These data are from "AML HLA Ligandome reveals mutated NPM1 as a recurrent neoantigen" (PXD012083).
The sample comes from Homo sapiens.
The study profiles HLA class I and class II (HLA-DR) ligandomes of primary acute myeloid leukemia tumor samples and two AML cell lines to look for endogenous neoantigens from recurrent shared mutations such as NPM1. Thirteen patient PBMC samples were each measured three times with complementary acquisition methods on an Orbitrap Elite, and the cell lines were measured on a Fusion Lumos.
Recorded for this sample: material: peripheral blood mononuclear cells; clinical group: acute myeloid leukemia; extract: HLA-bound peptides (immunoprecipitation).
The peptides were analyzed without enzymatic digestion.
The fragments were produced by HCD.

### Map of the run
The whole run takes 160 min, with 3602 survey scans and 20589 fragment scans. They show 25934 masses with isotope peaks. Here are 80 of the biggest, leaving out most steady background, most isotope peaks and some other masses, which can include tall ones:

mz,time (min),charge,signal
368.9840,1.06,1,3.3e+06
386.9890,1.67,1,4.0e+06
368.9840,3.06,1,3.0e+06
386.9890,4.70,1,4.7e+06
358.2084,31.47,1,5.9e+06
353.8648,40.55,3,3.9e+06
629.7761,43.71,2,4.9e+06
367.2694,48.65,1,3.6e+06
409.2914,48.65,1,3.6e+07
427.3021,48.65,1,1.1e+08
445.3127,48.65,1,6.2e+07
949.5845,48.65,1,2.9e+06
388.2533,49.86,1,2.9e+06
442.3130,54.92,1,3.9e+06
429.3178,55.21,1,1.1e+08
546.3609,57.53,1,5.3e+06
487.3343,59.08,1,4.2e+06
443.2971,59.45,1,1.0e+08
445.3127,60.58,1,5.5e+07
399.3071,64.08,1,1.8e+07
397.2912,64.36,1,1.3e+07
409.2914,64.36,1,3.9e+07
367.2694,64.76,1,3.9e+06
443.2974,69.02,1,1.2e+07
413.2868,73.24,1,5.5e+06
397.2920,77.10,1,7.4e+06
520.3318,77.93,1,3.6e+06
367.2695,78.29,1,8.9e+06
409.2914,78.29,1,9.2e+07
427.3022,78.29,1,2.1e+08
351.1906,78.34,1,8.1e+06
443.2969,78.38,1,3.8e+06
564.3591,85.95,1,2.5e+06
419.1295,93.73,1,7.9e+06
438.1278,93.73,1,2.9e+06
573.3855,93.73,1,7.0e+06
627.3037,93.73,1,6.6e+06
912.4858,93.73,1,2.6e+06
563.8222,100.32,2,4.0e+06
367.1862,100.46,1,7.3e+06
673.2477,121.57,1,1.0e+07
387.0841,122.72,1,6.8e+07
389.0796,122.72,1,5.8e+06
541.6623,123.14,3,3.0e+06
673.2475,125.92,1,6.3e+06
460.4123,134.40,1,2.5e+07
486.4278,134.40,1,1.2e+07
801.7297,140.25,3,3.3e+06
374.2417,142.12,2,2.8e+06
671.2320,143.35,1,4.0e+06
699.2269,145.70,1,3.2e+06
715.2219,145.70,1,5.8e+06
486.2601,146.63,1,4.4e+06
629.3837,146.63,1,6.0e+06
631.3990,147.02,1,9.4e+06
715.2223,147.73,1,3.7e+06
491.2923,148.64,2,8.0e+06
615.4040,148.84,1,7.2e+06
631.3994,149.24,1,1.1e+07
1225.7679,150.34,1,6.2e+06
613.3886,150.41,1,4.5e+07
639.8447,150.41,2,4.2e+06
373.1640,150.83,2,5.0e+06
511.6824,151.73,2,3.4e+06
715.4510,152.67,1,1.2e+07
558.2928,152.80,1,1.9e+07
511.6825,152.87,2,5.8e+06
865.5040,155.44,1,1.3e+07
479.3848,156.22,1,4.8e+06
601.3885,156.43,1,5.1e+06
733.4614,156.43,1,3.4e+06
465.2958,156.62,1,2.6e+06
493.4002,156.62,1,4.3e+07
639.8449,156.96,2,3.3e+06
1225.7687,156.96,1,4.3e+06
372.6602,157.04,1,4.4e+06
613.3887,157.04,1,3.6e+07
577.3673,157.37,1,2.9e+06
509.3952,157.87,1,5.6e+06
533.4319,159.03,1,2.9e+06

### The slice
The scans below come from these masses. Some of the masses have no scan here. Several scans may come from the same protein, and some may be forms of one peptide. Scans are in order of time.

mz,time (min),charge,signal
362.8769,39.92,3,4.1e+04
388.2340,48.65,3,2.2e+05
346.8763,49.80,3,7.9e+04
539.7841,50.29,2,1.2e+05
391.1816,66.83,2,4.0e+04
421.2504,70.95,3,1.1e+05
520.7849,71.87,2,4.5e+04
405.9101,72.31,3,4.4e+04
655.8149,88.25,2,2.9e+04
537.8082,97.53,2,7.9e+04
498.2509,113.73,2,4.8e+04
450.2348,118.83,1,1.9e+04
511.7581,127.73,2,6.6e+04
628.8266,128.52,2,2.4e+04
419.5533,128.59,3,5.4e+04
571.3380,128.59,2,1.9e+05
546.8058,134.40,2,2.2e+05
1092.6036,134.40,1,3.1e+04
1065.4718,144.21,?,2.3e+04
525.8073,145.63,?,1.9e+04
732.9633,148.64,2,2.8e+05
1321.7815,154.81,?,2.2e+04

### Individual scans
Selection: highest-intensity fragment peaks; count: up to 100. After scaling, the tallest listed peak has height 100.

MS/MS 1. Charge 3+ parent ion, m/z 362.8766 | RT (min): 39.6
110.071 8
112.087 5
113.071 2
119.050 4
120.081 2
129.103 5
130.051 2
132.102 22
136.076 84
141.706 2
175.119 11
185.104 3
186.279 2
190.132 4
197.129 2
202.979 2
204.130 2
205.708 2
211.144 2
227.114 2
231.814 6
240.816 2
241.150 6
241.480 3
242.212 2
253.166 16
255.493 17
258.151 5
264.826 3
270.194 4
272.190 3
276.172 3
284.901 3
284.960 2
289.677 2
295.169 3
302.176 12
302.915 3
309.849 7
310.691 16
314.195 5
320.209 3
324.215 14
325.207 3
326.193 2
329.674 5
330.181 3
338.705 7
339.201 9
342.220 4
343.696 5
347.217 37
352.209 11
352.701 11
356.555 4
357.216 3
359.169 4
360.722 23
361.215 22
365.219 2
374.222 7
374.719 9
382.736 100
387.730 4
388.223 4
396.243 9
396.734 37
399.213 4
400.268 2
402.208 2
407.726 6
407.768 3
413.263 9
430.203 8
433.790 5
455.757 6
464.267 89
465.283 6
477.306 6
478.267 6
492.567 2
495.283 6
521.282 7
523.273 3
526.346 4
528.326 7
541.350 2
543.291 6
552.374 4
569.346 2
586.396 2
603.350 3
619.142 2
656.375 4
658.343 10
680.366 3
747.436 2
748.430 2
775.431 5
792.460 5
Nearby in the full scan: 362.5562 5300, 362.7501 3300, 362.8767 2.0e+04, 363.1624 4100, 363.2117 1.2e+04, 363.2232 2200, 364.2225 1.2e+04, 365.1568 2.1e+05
Best candidate: IRHGRTAYL (prob. 0.99)
Source protein: Prostaglandin E2 receptor EP2 subtype (PTGER2, P43116)
Marked peaks: y1 +L (132.10); y2 +Y (295.17); y6 (680.37); b2 +IR (270.19); b3²⁺ +H (204.13); b5²⁺ +GR (310.69); b6²⁺ +T (361.22); b7 +A (792.46); b7²⁺ (396.73); b8²⁺ +Y (478.27); b2-NH3 (253.17); b5-NH3 (603.35); b5-NH3²⁺ (302.18); b6-H2O²⁺ (352.21); b6-NH3²⁺ (352.70); b7-NH3 (775.43); b7-H2O²⁺ (387.73); b7-NH3²⁺ (388.22); immonium H (110.07); immonium R-NH3 (112.09); immonium Y (136.08)

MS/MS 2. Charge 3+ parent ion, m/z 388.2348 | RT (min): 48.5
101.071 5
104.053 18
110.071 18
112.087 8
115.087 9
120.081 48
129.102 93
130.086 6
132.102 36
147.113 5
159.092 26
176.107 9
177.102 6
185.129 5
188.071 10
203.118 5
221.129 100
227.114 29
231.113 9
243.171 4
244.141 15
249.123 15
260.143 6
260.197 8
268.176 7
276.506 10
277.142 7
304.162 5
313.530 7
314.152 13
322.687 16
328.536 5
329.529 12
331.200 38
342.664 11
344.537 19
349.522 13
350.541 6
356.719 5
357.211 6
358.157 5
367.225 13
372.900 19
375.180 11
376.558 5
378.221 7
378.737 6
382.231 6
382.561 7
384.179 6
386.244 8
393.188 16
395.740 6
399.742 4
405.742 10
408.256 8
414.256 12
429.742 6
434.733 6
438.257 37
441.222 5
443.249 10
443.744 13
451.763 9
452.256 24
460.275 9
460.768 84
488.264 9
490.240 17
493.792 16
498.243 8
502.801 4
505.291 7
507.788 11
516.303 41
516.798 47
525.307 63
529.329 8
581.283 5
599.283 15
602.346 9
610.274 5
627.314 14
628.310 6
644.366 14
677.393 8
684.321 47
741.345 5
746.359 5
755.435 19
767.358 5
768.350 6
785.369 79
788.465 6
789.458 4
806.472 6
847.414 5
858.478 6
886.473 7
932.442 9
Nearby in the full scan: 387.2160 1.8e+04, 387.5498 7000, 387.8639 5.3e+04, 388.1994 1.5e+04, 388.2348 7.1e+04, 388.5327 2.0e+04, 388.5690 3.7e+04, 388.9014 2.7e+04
Best candidate: SRMIRKMKL (prob. 0.99)
Source protein: Large ribosomal subunit protein eL18 (RPL18, Q07020)
Marked peaks: y1 +L (132.10); y2 +K (260.20); b2 +SR (244.14); b3 +M (375.18); b4 +I (488.26); b5 +R (644.37); b5²⁺ (322.69); b7²⁺ +KM (452.26); b8²⁺ +K (516.30); y2-NH3 (243.17); b2-NH3 (227.11); b3-NH3 (358.16); b6-NH3 (755.44); b6-NH3²⁺ (378.22); b7-NH3 (886.47); b7-H2O²⁺ (443.25); b7-NH3²⁺ (443.74); b8-NH3²⁺ (507.79); precursor-H2O³⁺ (382.23); precursor-NH3³⁺ (382.56); internal MIRK (529.33); immonium M (104.05); immonium R-NH3 (112.09)
Further peaks fit a co-eluting peptide: KTFTGHREW, 3+, precursor 387.86. Ions: y3 (490.24); y5 (684.32); y6 (785.37); y7 (932.44)

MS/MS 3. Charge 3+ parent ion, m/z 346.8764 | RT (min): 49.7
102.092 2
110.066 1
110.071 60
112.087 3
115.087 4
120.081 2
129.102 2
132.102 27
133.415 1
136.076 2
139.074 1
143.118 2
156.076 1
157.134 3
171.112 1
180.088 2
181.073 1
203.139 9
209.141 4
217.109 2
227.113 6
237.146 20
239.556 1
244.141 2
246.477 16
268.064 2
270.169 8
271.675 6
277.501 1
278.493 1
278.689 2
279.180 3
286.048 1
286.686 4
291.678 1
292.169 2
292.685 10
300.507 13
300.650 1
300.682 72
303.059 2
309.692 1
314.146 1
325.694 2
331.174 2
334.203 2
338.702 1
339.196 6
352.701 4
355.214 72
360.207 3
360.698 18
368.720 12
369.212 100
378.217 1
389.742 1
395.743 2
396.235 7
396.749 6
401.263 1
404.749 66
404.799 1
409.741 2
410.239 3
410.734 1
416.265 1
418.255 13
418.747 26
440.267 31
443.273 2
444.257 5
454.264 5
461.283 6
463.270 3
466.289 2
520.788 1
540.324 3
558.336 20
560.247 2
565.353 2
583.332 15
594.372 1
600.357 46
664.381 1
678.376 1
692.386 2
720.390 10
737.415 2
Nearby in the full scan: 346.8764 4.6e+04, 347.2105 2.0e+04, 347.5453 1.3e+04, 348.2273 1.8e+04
Best candidate: SRSLRHVAL (prob. 0.99)
Source protein: Capping protein, Arp2/3 and myosin-I linker protein 2 (CARMIL2, Q6F5E8)
Marked peaks: y1 +L (132.10); y2 +A (203.14); b2 +SR (244.14); b3 +S (331.17); b4 +L (444.26); b5 +R (600.36); b5²⁺ (300.68); b6 +H (737.42); b6²⁺ (369.21); b7²⁺ +V (418.75); b8²⁺ +A (454.26); b2-NH3 (227.11); b3-NH3 (314.15); b5-NH3 (583.33); b5-H2O²⁺ (291.68); b5-NH3²⁺ (292.17); b6-NH3 (720.39); b6-H2O²⁺ (360.21); b6-NH3²⁺ (360.70); b7-H2O²⁺ (409.74); a4 (416.27); internal VA-CO (143.12); internal VA (171.11); immonium H (110.07); immonium R-NH3 (112.09)

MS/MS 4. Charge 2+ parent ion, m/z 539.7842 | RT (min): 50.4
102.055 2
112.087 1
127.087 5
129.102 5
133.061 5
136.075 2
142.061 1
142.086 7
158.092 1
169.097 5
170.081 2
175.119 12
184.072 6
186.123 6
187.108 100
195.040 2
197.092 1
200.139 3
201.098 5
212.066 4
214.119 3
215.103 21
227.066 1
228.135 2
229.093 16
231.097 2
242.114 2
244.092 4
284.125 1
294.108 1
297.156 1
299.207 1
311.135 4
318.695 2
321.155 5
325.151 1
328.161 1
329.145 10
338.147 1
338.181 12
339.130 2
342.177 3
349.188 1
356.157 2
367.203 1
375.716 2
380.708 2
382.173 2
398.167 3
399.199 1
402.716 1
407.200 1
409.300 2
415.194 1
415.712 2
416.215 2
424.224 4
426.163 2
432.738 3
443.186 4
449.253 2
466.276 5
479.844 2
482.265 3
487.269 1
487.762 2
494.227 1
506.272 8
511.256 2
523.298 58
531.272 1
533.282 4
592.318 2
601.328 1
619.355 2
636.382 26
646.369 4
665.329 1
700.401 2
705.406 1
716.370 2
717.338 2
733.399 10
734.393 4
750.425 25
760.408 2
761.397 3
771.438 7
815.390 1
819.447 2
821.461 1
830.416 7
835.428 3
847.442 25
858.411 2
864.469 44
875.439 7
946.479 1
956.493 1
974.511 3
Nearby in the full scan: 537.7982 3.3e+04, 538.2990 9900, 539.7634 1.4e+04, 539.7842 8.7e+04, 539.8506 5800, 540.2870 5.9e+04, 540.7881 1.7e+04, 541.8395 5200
Best candidate: DVNNIGKYR (prob. 0.99)
Source protein: Cytosol aminopeptidase (LAP3, P28838)
Marked peaks: y1 +R (175.12); y2 +Y (338.18); y3 +K (466.28); y4 +G (523.30); y5 +I (636.38); y5²⁺ (318.70); y6 +N (750.43); y6²⁺ (375.72); y7 +N (864.47); y7²⁺ (432.74); b2 +DV (215.10); b3 +N (329.15); b4 +N (443.19); y1-NH3 (158.09); y2-NH3 (321.16); y3-NH3 (449.25); y4-NH3 (506.27); y5-NH3 (619.36); y6-NH3 (733.40); y6-NH3²⁺ (367.20); y7-NH3 (847.44); y7-NH3²⁺ (424.22); b2-H2O (197.09); b3-H2O (311.14); b4-NH3 (426.16); a2 (187.11); a4 (415.19); precursor-NH3²⁺ (531.27); internal GK (186.12); internal NI-CO (200.14); internal NN-CO (201.10); internal VN (214.12); internal NI (228.14); internal NN (229.09); internal IGK (299.21); internal VNN (328.16); internal NNI (342.18); internal GKY (349.19); internal NNIG (399.20); immonium R-NH3 (112.09); immonium Y (136.08)

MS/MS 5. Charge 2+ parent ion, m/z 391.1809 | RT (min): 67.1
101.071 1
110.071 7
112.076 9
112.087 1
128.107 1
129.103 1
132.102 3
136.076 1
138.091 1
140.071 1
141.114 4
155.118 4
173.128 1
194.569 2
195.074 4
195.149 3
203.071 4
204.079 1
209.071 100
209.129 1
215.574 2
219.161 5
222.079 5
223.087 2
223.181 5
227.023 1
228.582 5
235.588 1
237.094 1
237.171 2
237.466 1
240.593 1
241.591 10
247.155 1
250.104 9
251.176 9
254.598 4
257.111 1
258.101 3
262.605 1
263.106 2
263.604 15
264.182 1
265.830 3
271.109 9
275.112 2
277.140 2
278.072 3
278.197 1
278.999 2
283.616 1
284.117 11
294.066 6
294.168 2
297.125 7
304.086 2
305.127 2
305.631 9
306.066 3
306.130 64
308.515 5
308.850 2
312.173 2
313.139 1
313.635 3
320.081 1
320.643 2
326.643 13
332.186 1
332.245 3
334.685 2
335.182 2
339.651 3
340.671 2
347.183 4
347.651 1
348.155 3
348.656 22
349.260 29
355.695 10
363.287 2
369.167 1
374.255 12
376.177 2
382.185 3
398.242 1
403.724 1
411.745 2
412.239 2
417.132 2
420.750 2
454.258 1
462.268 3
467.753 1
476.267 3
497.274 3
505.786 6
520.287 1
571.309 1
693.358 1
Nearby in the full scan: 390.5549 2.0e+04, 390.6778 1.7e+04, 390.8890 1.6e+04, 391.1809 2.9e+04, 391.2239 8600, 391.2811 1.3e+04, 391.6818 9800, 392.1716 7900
Best candidate: unidentified

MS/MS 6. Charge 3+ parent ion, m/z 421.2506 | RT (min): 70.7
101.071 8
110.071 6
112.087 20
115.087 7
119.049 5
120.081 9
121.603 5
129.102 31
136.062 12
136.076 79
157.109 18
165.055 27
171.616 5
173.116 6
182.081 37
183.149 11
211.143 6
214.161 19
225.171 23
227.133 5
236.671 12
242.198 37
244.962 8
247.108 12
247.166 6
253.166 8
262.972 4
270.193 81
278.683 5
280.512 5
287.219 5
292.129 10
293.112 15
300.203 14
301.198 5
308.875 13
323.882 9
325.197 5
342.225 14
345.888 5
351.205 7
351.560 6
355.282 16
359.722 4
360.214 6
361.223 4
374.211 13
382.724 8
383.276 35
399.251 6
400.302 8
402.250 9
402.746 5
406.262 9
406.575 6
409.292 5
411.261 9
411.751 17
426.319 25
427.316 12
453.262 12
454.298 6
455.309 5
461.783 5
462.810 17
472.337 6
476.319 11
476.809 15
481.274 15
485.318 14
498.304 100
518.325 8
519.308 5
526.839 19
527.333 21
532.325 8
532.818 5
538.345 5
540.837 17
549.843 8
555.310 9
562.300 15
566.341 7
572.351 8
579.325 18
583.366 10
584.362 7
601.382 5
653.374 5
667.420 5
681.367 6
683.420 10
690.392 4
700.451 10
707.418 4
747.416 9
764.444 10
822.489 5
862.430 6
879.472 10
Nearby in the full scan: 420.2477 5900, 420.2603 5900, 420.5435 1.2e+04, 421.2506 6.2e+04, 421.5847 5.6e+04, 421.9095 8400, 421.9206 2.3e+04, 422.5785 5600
Best candidate: RILDGKRIQY (prob. 0.99)
Source protein: SH3 domain-binding glutamic acid-rich-like protein 3 (SH3BGRL3, Q9H299)
Marked peaks: y1 +Y (182.08); y4 +RIQ (579.33); y5 +K (707.42); y6 +G (764.44); y6²⁺ (382.72); y7 +D (879.47); b2 +RI (270.19); b3 +L (383.28); b4 +D (498.30); b6 +GK (683.42); b8²⁺ +RI (476.81); b9²⁺ +Q (540.84); y2-H2O (292.13); y2-NH3 (293.11); y4-NH3 (562.30); y5-NH3 (690.39); y6-NH3 (747.42); y6-NH3²⁺ (374.21); b2-NH3 (253.17); b4-NH3 (481.27); b7-NH3 (822.49); b7-H2O²⁺ (411.26); b7-NH3²⁺ (411.75); b9-NH3²⁺ (532.33); a2 (242.20); a3 (355.28); internal GKR (342.23); internal GKRI (455.31); immonium Q (101.07); immonium R-NH3 (112.09); immonium Y (136.08)

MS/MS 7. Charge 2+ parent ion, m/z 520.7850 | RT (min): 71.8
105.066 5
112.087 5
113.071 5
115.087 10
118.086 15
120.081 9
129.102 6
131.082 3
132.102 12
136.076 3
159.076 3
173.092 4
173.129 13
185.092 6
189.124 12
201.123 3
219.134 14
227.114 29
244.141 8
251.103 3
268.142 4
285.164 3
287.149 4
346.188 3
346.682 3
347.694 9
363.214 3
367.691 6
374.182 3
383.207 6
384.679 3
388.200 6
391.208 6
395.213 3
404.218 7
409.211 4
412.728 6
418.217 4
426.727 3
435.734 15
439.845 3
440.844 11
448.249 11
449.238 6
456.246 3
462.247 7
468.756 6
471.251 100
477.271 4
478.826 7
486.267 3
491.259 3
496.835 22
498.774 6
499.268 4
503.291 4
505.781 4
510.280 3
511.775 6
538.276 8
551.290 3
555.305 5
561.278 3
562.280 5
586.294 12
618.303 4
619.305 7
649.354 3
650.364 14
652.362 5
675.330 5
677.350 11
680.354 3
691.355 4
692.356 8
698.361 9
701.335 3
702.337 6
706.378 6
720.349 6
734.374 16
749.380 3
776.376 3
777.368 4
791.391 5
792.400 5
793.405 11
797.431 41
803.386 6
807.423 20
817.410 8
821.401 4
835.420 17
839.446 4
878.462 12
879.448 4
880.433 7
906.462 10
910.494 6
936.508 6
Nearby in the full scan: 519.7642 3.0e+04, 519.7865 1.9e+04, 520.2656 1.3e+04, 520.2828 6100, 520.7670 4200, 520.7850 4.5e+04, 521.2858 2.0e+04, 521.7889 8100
Best candidate: SRFFRGTAV (prob. 0.99)
Source protein: High affinity 3',5'-cyclic-AMP phosphodiesterase 7A (PDE7A, Q13946)
Marked peaks: y1 +V (118.09); y2 +A (189.12); y5 +RGT (503.29); y6 +F (650.36); y7 +F (797.43); y8²⁺ +R (477.27); b2 +SR (244.14); b3 +F (391.21); b4 +F (538.28); b5²⁺ +R (347.69); b7²⁺ +GT (426.73); b8²⁺ +A (462.25); y5-NH3 (486.27); y8-NH3 (936.51); y8-NH3²⁺ (468.76); b2-NH3 (227.11); b3-NH3 (374.18); b5-NH3 (677.35); b6-NH3 (734.37); b6-NH3²⁺ (367.69); b7-NH3 (835.42); b7-NH3²⁺ (418.22); b8-NH3 (906.46); a3 (363.21); a4 (510.28); precursor-H2O²⁺ (511.78); immonium R-NH3 (112.09); immonium F (120.08)

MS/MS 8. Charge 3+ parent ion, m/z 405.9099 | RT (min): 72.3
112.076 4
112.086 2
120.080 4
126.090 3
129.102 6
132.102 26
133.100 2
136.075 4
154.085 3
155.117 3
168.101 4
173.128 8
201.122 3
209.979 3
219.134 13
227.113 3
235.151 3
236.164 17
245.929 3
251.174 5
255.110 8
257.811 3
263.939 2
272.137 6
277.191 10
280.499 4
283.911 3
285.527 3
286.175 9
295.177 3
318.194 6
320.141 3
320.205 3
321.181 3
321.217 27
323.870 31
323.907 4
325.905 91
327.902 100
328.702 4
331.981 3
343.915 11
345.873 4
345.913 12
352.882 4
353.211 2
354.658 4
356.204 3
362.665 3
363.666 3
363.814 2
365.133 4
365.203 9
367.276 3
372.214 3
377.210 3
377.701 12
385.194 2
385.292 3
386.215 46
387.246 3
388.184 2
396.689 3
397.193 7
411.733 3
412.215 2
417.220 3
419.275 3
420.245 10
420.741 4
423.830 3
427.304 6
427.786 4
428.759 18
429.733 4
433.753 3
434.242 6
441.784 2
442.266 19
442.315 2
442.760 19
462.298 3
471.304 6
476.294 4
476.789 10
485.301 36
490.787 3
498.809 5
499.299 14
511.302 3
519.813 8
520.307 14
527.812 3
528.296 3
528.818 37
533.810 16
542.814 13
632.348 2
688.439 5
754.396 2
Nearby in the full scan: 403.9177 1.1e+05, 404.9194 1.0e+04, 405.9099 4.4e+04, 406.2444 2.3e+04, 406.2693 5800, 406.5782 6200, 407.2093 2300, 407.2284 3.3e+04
Best candidate: DRQKSRILSL (prob. 0.99)
Source protein: U3 small nucleolar RNA-associated protein 4 homolog (UTP4, Q969X6)
Marked peaks: y1 +L (132.10); y2 +S (219.13); y6 (688.44); b2 +DR (272.14); b4 +QK (528.30); b6²⁺ +SR (386.22); b7²⁺ +I (442.76); b8²⁺ +L (499.30); b9²⁺ +S (542.81); y2-H2O (201.12); b2-NH3 (255.11); b6-NH3 (754.40); b6-H2O²⁺ (377.21); b6-NH3²⁺ (377.70); b7-H2O²⁺ (433.75); b7-NH3²⁺ (434.24); b8-NH3²⁺ (490.79); b9-H2O²⁺ (533.81); immonium R-NH3 (112.09)

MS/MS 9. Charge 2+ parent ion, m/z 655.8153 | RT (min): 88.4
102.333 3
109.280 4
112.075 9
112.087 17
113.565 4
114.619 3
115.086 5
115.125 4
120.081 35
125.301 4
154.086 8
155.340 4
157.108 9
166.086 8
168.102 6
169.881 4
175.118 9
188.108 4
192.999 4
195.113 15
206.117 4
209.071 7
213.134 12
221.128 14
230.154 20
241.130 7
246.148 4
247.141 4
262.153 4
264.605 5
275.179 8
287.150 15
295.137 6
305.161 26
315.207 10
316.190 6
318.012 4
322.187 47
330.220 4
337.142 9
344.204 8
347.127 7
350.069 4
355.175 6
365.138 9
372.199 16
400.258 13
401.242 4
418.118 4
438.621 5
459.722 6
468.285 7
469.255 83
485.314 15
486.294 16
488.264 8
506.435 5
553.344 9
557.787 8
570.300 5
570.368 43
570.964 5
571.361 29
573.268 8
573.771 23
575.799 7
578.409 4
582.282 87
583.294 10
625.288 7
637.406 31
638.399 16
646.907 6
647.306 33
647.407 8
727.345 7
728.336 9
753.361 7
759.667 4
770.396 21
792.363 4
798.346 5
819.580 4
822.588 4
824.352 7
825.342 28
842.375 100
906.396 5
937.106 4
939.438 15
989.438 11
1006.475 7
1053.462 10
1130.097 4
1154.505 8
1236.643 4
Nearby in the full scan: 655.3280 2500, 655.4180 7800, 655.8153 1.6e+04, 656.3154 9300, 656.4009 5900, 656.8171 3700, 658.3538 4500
Best candidate: RTNPNSGDFRF (prob. 0.99)
Source protein: E3 ubiquitin-protein ligase RLIM (RLIM, Q9NVW2)
Marked peaks: y1 +F (166.09); y2 +R (322.19); y6 (728.34); y8 +PN (939.44); y9 +N (1053.46); y10 +T (1154.51); b3 +RTN (372.20); b4 +P (469.26); b5 +N (583.29); b7 +SG (727.35); b8 +D (842.38); b9 +F (989.44); b10²⁺ +R (573.27); y2-NH3 (305.16); b2-NH3 (241.13); b3-NH3 (355.18); b8-H2O (824.35); b8-NH3 (825.34); a3 (344.20); precursor-NH3²⁺ (647.31); immonium R-NH3 (112.09); immonium F (120.08)

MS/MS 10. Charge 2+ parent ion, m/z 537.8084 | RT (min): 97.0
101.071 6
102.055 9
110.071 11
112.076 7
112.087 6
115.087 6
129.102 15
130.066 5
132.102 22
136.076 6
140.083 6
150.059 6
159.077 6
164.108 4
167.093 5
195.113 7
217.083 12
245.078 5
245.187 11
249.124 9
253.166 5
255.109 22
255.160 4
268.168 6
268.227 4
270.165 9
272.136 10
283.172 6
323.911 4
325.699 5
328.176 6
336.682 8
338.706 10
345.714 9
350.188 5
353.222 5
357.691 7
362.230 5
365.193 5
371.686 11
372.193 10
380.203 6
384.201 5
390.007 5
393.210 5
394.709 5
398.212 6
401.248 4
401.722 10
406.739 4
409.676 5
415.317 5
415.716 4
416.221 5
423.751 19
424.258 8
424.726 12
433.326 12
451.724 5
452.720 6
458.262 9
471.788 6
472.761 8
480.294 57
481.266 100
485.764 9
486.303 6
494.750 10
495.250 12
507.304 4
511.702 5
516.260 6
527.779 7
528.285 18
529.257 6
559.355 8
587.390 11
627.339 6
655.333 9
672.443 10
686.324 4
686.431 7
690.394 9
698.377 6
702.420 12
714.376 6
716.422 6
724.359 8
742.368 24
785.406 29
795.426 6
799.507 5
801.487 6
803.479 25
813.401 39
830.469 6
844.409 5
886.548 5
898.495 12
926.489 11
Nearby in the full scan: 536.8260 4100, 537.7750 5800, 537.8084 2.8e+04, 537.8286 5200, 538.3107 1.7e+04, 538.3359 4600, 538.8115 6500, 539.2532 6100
Best candidate: DRMLRSALL (prob. 0.99)
Source protein: Endoplasmic reticulum aminopeptidase 2 (ERAP2, Q6P179)
Marked peaks: y1 +L (132.10); y2 +L (245.19); y5 +RSA (559.36); y6 +L (672.44); y7 +M (803.48); y8²⁺ +R (480.29); b2 +DR (272.14); b4 +ML (516.26); b5²⁺ +R (336.68); b6²⁺ +S (380.20); b7²⁺ +A (415.72); y8-NH3²⁺ (471.79); b2-NH3 (255.11); b5-NH3 (655.33); b5-NH3²⁺ (328.18); b6-NH3 (742.37); b6-NH3²⁺ (371.69); b7-NH3 (813.40); b8-NH3 (926.49); immonium R-NH3 (112.09)

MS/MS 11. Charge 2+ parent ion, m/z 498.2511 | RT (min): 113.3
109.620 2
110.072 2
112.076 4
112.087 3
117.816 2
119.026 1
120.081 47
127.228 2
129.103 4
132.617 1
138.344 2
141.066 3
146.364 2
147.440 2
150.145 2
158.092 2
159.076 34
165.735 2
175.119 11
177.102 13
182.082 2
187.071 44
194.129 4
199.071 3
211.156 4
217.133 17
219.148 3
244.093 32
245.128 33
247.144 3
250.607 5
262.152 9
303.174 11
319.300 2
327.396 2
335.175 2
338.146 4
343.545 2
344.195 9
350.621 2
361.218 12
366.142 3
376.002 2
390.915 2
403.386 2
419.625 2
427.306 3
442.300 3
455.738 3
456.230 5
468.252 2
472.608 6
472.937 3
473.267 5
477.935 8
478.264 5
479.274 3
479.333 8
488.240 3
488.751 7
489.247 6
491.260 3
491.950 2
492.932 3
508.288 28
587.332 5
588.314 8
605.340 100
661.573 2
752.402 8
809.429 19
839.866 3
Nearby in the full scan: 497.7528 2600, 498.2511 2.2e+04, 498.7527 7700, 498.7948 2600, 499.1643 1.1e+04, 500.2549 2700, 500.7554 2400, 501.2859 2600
Best candidate: DAGFPFVSR (prob. 0.99)
Source protein: MAX gene-associated protein (MGA, Q8IWI9)
Marked peaks: y1 +R (175.12); y2 +S (262.15); y3 +V (361.22); y4 +F (508.29); y5 +P (605.34); y5²⁺ (303.17); y6 +F (752.40); y7 +G (809.43); b2 +DA (187.07); b3 +G (244.09); y1-NH3 (158.09); y2-NH3 (245.13); y3-NH3 (344.20); y4-NH3 (491.26); y5-H2O (587.33); y5-NH3 (588.31); a2 (159.08); precursor-H2O²⁺ (489.25); internal FV-CO (219.15); internal FV (247.14); immonium R-NH3 (112.09); immonium F (120.08)

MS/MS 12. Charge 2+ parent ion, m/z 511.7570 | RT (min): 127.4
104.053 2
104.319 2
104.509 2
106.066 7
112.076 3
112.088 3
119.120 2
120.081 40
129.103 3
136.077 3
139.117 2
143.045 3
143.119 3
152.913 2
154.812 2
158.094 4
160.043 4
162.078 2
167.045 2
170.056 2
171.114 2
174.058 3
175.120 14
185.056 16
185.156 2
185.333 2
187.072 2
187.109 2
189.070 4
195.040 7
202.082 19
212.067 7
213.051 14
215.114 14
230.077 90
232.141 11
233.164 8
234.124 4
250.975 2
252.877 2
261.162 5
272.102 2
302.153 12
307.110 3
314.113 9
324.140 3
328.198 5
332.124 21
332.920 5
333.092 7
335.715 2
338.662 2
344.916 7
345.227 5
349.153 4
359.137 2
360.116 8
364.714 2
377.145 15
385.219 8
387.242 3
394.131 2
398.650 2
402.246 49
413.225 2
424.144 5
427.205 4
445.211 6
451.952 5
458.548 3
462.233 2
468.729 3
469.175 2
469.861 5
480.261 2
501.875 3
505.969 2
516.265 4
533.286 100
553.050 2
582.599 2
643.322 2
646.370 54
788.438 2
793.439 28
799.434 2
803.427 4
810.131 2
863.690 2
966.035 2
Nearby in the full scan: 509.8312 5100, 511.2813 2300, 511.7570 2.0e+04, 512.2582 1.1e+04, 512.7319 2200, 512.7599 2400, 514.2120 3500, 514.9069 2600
Best candidate: DNFLMGIGR (prob. 0.99)
Source protein: Casein kinase I isoform alpha (CSNK1A1, P48729)
Marked peaks: y1 +R (175.12); y2 +G (232.14); y3 +I (345.23); y4 +G (402.25); y5 +M (533.29); y6 +L (646.37); y7 +F (793.44); b2 +DN (230.08); b3 +F (377.15); y1-NH3 (158.09); y2-NH3 (215.11); y3-NH3 (328.20); y4-NH3 (385.22); y5-NH3 (516.27); b2-H2O (212.07); b2-NH3 (213.05); b3-H2O (359.14); b3-NH3 (360.12); a2 (202.08); a3 (349.15); internal GI-CO (143.12); internal GI (171.11); internal MG (189.07); internal FL-CO (233.16); internal FL (261.16); internal LMG (302.15); immonium M (104.05); immonium R-NH3 (112.09); immonium F (120.08)

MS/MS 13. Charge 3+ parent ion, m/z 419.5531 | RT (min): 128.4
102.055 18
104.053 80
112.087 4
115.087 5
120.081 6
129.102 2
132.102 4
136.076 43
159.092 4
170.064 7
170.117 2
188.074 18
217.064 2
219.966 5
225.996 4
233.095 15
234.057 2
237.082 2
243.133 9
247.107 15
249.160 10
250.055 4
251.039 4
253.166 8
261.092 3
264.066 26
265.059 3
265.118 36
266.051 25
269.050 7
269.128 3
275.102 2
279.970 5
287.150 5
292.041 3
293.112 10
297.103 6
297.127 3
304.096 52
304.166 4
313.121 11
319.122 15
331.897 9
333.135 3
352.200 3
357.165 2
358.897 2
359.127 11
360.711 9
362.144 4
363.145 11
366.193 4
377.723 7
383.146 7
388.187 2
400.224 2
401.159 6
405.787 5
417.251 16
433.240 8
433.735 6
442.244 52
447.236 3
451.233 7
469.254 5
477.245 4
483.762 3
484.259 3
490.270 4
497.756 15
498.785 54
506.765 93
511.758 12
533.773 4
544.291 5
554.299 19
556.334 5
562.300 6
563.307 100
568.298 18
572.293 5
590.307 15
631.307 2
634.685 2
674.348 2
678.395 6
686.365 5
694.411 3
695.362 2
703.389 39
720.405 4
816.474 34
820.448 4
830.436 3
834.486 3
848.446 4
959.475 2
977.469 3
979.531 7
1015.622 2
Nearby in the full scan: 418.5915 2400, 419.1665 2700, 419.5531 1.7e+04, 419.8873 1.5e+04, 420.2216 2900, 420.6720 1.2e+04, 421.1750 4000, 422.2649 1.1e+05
Best candidate: MEYLRFREL (prob. 0.99)
Source protein: DNA-directed RNA polymerase II subunit RPB2 (POLR2B, P30876)
Marked peaks: y1 +L (132.10); y5²⁺ (360.71); y7²⁺ +YL (498.79); y8²⁺ +E (563.31); b2 +ME (261.09); y2-H2O (243.13); y5-NH3 (703.39); y5-NH3²⁺ (352.20); y6-NH3 (816.47); y7-NH3 (979.53); y7-NH3²⁺ (490.27); y8-H2O²⁺ (554.30); a2 (233.10); internal EYLR (562.30); immonium E (102.06); immonium M (104.05); immonium R-NH3 (112.09); immonium F (120.08); immonium Y (136.08)

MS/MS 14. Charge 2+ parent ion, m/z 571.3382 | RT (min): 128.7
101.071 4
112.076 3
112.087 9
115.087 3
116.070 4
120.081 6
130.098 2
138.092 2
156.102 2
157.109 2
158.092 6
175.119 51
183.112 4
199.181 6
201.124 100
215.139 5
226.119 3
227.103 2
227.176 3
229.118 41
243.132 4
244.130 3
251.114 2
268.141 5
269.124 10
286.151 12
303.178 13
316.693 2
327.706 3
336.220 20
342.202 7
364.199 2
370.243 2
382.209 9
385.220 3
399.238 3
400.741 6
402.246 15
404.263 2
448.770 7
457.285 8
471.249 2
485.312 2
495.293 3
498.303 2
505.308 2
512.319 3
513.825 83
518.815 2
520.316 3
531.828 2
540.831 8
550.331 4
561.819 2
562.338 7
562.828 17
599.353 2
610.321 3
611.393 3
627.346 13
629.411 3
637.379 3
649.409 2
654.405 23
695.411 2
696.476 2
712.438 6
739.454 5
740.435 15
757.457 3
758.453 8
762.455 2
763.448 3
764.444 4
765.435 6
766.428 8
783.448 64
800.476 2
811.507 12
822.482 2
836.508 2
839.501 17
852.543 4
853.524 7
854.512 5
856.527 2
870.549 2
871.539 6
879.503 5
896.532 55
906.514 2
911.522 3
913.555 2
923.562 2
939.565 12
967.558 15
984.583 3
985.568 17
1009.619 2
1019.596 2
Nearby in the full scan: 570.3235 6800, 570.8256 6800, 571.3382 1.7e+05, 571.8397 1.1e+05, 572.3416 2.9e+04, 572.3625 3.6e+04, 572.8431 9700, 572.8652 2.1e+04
Best candidate: DLLERLVQR (prob. 0.99)
Source protein: Protein Atg16l2 (ATG16L2, Q8NAA4)
Marked peaks: y1 +R (175.12); y2 +Q (303.18); y3 +V (402.25); y5²⁺ +RL (336.22); y6 +E (800.48); y6²⁺ (400.74); y7 +L (913.56); y7²⁺ (457.29); y8²⁺ +L (513.83); b2 +DL (229.12); b3 +L (342.20); b4 +E (471.25); b5 +R (627.35); b6 +L (740.44); b7 +V (839.50); b8 +Q (967.56); y1-H2O (157.11); y1-NH3 (158.09); y2-NH3 (286.15); y3-NH3 (385.22); y4-NH3 (498.30); y5-NH3 (654.41); y5-NH3²⁺ (327.71); y6-NH3 (783.45); y7-NH3 (896.53); y7-NH3²⁺ (448.77); y8-NH3 (1009.62); y8-NH3²⁺ (505.31); b5-NH3 (610.32); a2 (201.12); a5 (599.35); a6 (712.44); a7 (811.51); a8 (939.57); precursor-H2O²⁺ (562.34); precursor-NH3²⁺ (562.83); internal LL-CO (199.18); internal LE-CO (215.14); internal LL (227.18); internal LE (243.13); internal LER (399.24); internal LLER (512.32); immonium Q (101.07); immonium R-NH3 (112.09)

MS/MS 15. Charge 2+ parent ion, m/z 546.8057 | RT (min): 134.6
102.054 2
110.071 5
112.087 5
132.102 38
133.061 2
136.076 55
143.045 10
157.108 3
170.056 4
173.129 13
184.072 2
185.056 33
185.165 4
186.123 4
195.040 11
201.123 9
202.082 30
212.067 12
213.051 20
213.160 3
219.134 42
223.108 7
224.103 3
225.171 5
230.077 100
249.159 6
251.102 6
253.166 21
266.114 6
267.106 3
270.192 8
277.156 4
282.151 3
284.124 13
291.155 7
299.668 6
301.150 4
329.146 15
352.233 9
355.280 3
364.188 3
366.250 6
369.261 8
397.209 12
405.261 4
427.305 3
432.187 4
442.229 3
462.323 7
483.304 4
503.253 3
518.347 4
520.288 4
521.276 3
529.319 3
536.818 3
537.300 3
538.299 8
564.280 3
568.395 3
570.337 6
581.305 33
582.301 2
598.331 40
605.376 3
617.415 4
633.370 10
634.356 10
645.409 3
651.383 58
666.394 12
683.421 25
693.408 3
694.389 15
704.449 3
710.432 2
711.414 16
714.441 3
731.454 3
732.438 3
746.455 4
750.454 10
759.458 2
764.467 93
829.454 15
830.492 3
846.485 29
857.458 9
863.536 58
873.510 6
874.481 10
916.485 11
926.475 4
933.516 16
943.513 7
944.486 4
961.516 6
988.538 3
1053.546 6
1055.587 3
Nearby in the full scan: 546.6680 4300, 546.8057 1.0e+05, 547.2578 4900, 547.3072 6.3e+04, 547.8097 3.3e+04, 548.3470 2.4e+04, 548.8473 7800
Best candidate: DNVIRIYSL (prob. 0.99)
Source protein: Nuclear pore complex protein Nup88 (NUP88, Q99567)
Marked peaks: y1 +L (132.10); y2 +S (219.13); y5 +RIY (651.38); y6 +I (764.47); y7 +V (863.54); b2 +DN (230.08); b3 +V (329.15); b4 +I (442.23); b5 +R (598.33); b5²⁺ (299.67); b6 +I (711.41); b7 +Y (874.48); b8 +S (961.52); y2-H2O (201.12); y3-H2O (364.19); y5-H2O (633.37); y5-NH3 (634.36); y6-H2O (746.46); b2-H2O (212.07); b2-NH3 (213.05); b5-NH3 (581.31); b5-NH3²⁺ (291.16); b6-H2O (693.41); b6-NH3 (694.39); b7-NH3 (857.46); b8-NH3 (944.49); a2 (202.08); a3 (301.15); a5 (570.34); a6 (683.42); a7 (846.49); a8 (933.52); internal VI-CO (185.17); internal VI (213.16); internal YS-CO (223.11); internal IY-CO (249.16); internal YS (251.10); internal IR (270.19); internal IY (277.16); internal VIR (369.26); internal NVIR (483.30); internal RIYS (520.29); immonium R-NH3 (112.09); immonium Y (136.08)

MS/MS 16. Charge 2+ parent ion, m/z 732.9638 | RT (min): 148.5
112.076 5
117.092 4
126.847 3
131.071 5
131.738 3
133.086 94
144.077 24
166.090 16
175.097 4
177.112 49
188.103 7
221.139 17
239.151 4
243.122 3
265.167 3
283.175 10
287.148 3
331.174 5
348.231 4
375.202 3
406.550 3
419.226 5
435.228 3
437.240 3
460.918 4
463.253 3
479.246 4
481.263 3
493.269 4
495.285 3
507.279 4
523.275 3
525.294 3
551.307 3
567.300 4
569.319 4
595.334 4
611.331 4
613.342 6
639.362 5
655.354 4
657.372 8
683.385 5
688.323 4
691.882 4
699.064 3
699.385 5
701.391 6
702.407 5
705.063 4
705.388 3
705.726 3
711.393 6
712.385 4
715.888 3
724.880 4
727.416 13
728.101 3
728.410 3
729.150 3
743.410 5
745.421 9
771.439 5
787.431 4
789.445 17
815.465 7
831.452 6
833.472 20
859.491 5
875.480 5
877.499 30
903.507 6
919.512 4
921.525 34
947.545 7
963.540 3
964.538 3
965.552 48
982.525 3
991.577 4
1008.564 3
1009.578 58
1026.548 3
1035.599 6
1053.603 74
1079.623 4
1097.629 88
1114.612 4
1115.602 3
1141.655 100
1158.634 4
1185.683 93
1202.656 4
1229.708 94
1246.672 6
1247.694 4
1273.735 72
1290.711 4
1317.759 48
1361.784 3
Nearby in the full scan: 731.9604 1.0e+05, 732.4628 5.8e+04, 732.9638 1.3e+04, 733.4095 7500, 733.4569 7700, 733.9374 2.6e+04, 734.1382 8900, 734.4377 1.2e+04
Best candidate: no peptide assigned

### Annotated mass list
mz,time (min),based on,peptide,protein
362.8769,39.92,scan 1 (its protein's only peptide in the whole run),IRHGRTAYL,PTGER2 (rests on one peptide)
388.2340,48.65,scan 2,SRMIRKMKL,RPL18
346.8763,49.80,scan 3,SRSLRHVAL,CARMIL2
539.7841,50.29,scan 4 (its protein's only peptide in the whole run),DVNNIGKYR,LAP3 (rests on one peptide)
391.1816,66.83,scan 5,unknown,-
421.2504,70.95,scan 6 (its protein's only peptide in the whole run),RILDGKRIQY,SH3BGRL3 (rests on one peptide)
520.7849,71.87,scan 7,SRFFRGTAV,PDE7A
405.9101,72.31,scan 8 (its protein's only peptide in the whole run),DRQKSRILSL,UTP4 (rests on one peptide)
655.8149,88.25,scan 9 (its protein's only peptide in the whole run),RTNPNSGDFRF,RLIM (rests on one peptide)
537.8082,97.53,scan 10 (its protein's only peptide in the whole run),DRMLRSALL,ERAP2 (rests on one peptide)
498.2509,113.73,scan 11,DAGFPFVSR,MGA
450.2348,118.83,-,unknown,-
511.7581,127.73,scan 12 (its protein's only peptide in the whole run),DNFLMGIGR,CSNK1A1 (rests on one peptide)
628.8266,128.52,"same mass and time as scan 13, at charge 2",MEYLRFREL,POLR2B
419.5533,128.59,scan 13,MEYLRFREL,POLR2B
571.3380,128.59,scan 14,DLLERLVQR,ATG16L2
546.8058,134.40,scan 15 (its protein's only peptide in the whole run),DNVIRIYSL,NUP88 (rests on one peptide)
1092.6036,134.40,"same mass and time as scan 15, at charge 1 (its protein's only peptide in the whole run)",DNVIRIYSL,NUP88 (rests on one peptide)
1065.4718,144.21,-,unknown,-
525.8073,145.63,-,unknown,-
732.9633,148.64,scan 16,unknown,-
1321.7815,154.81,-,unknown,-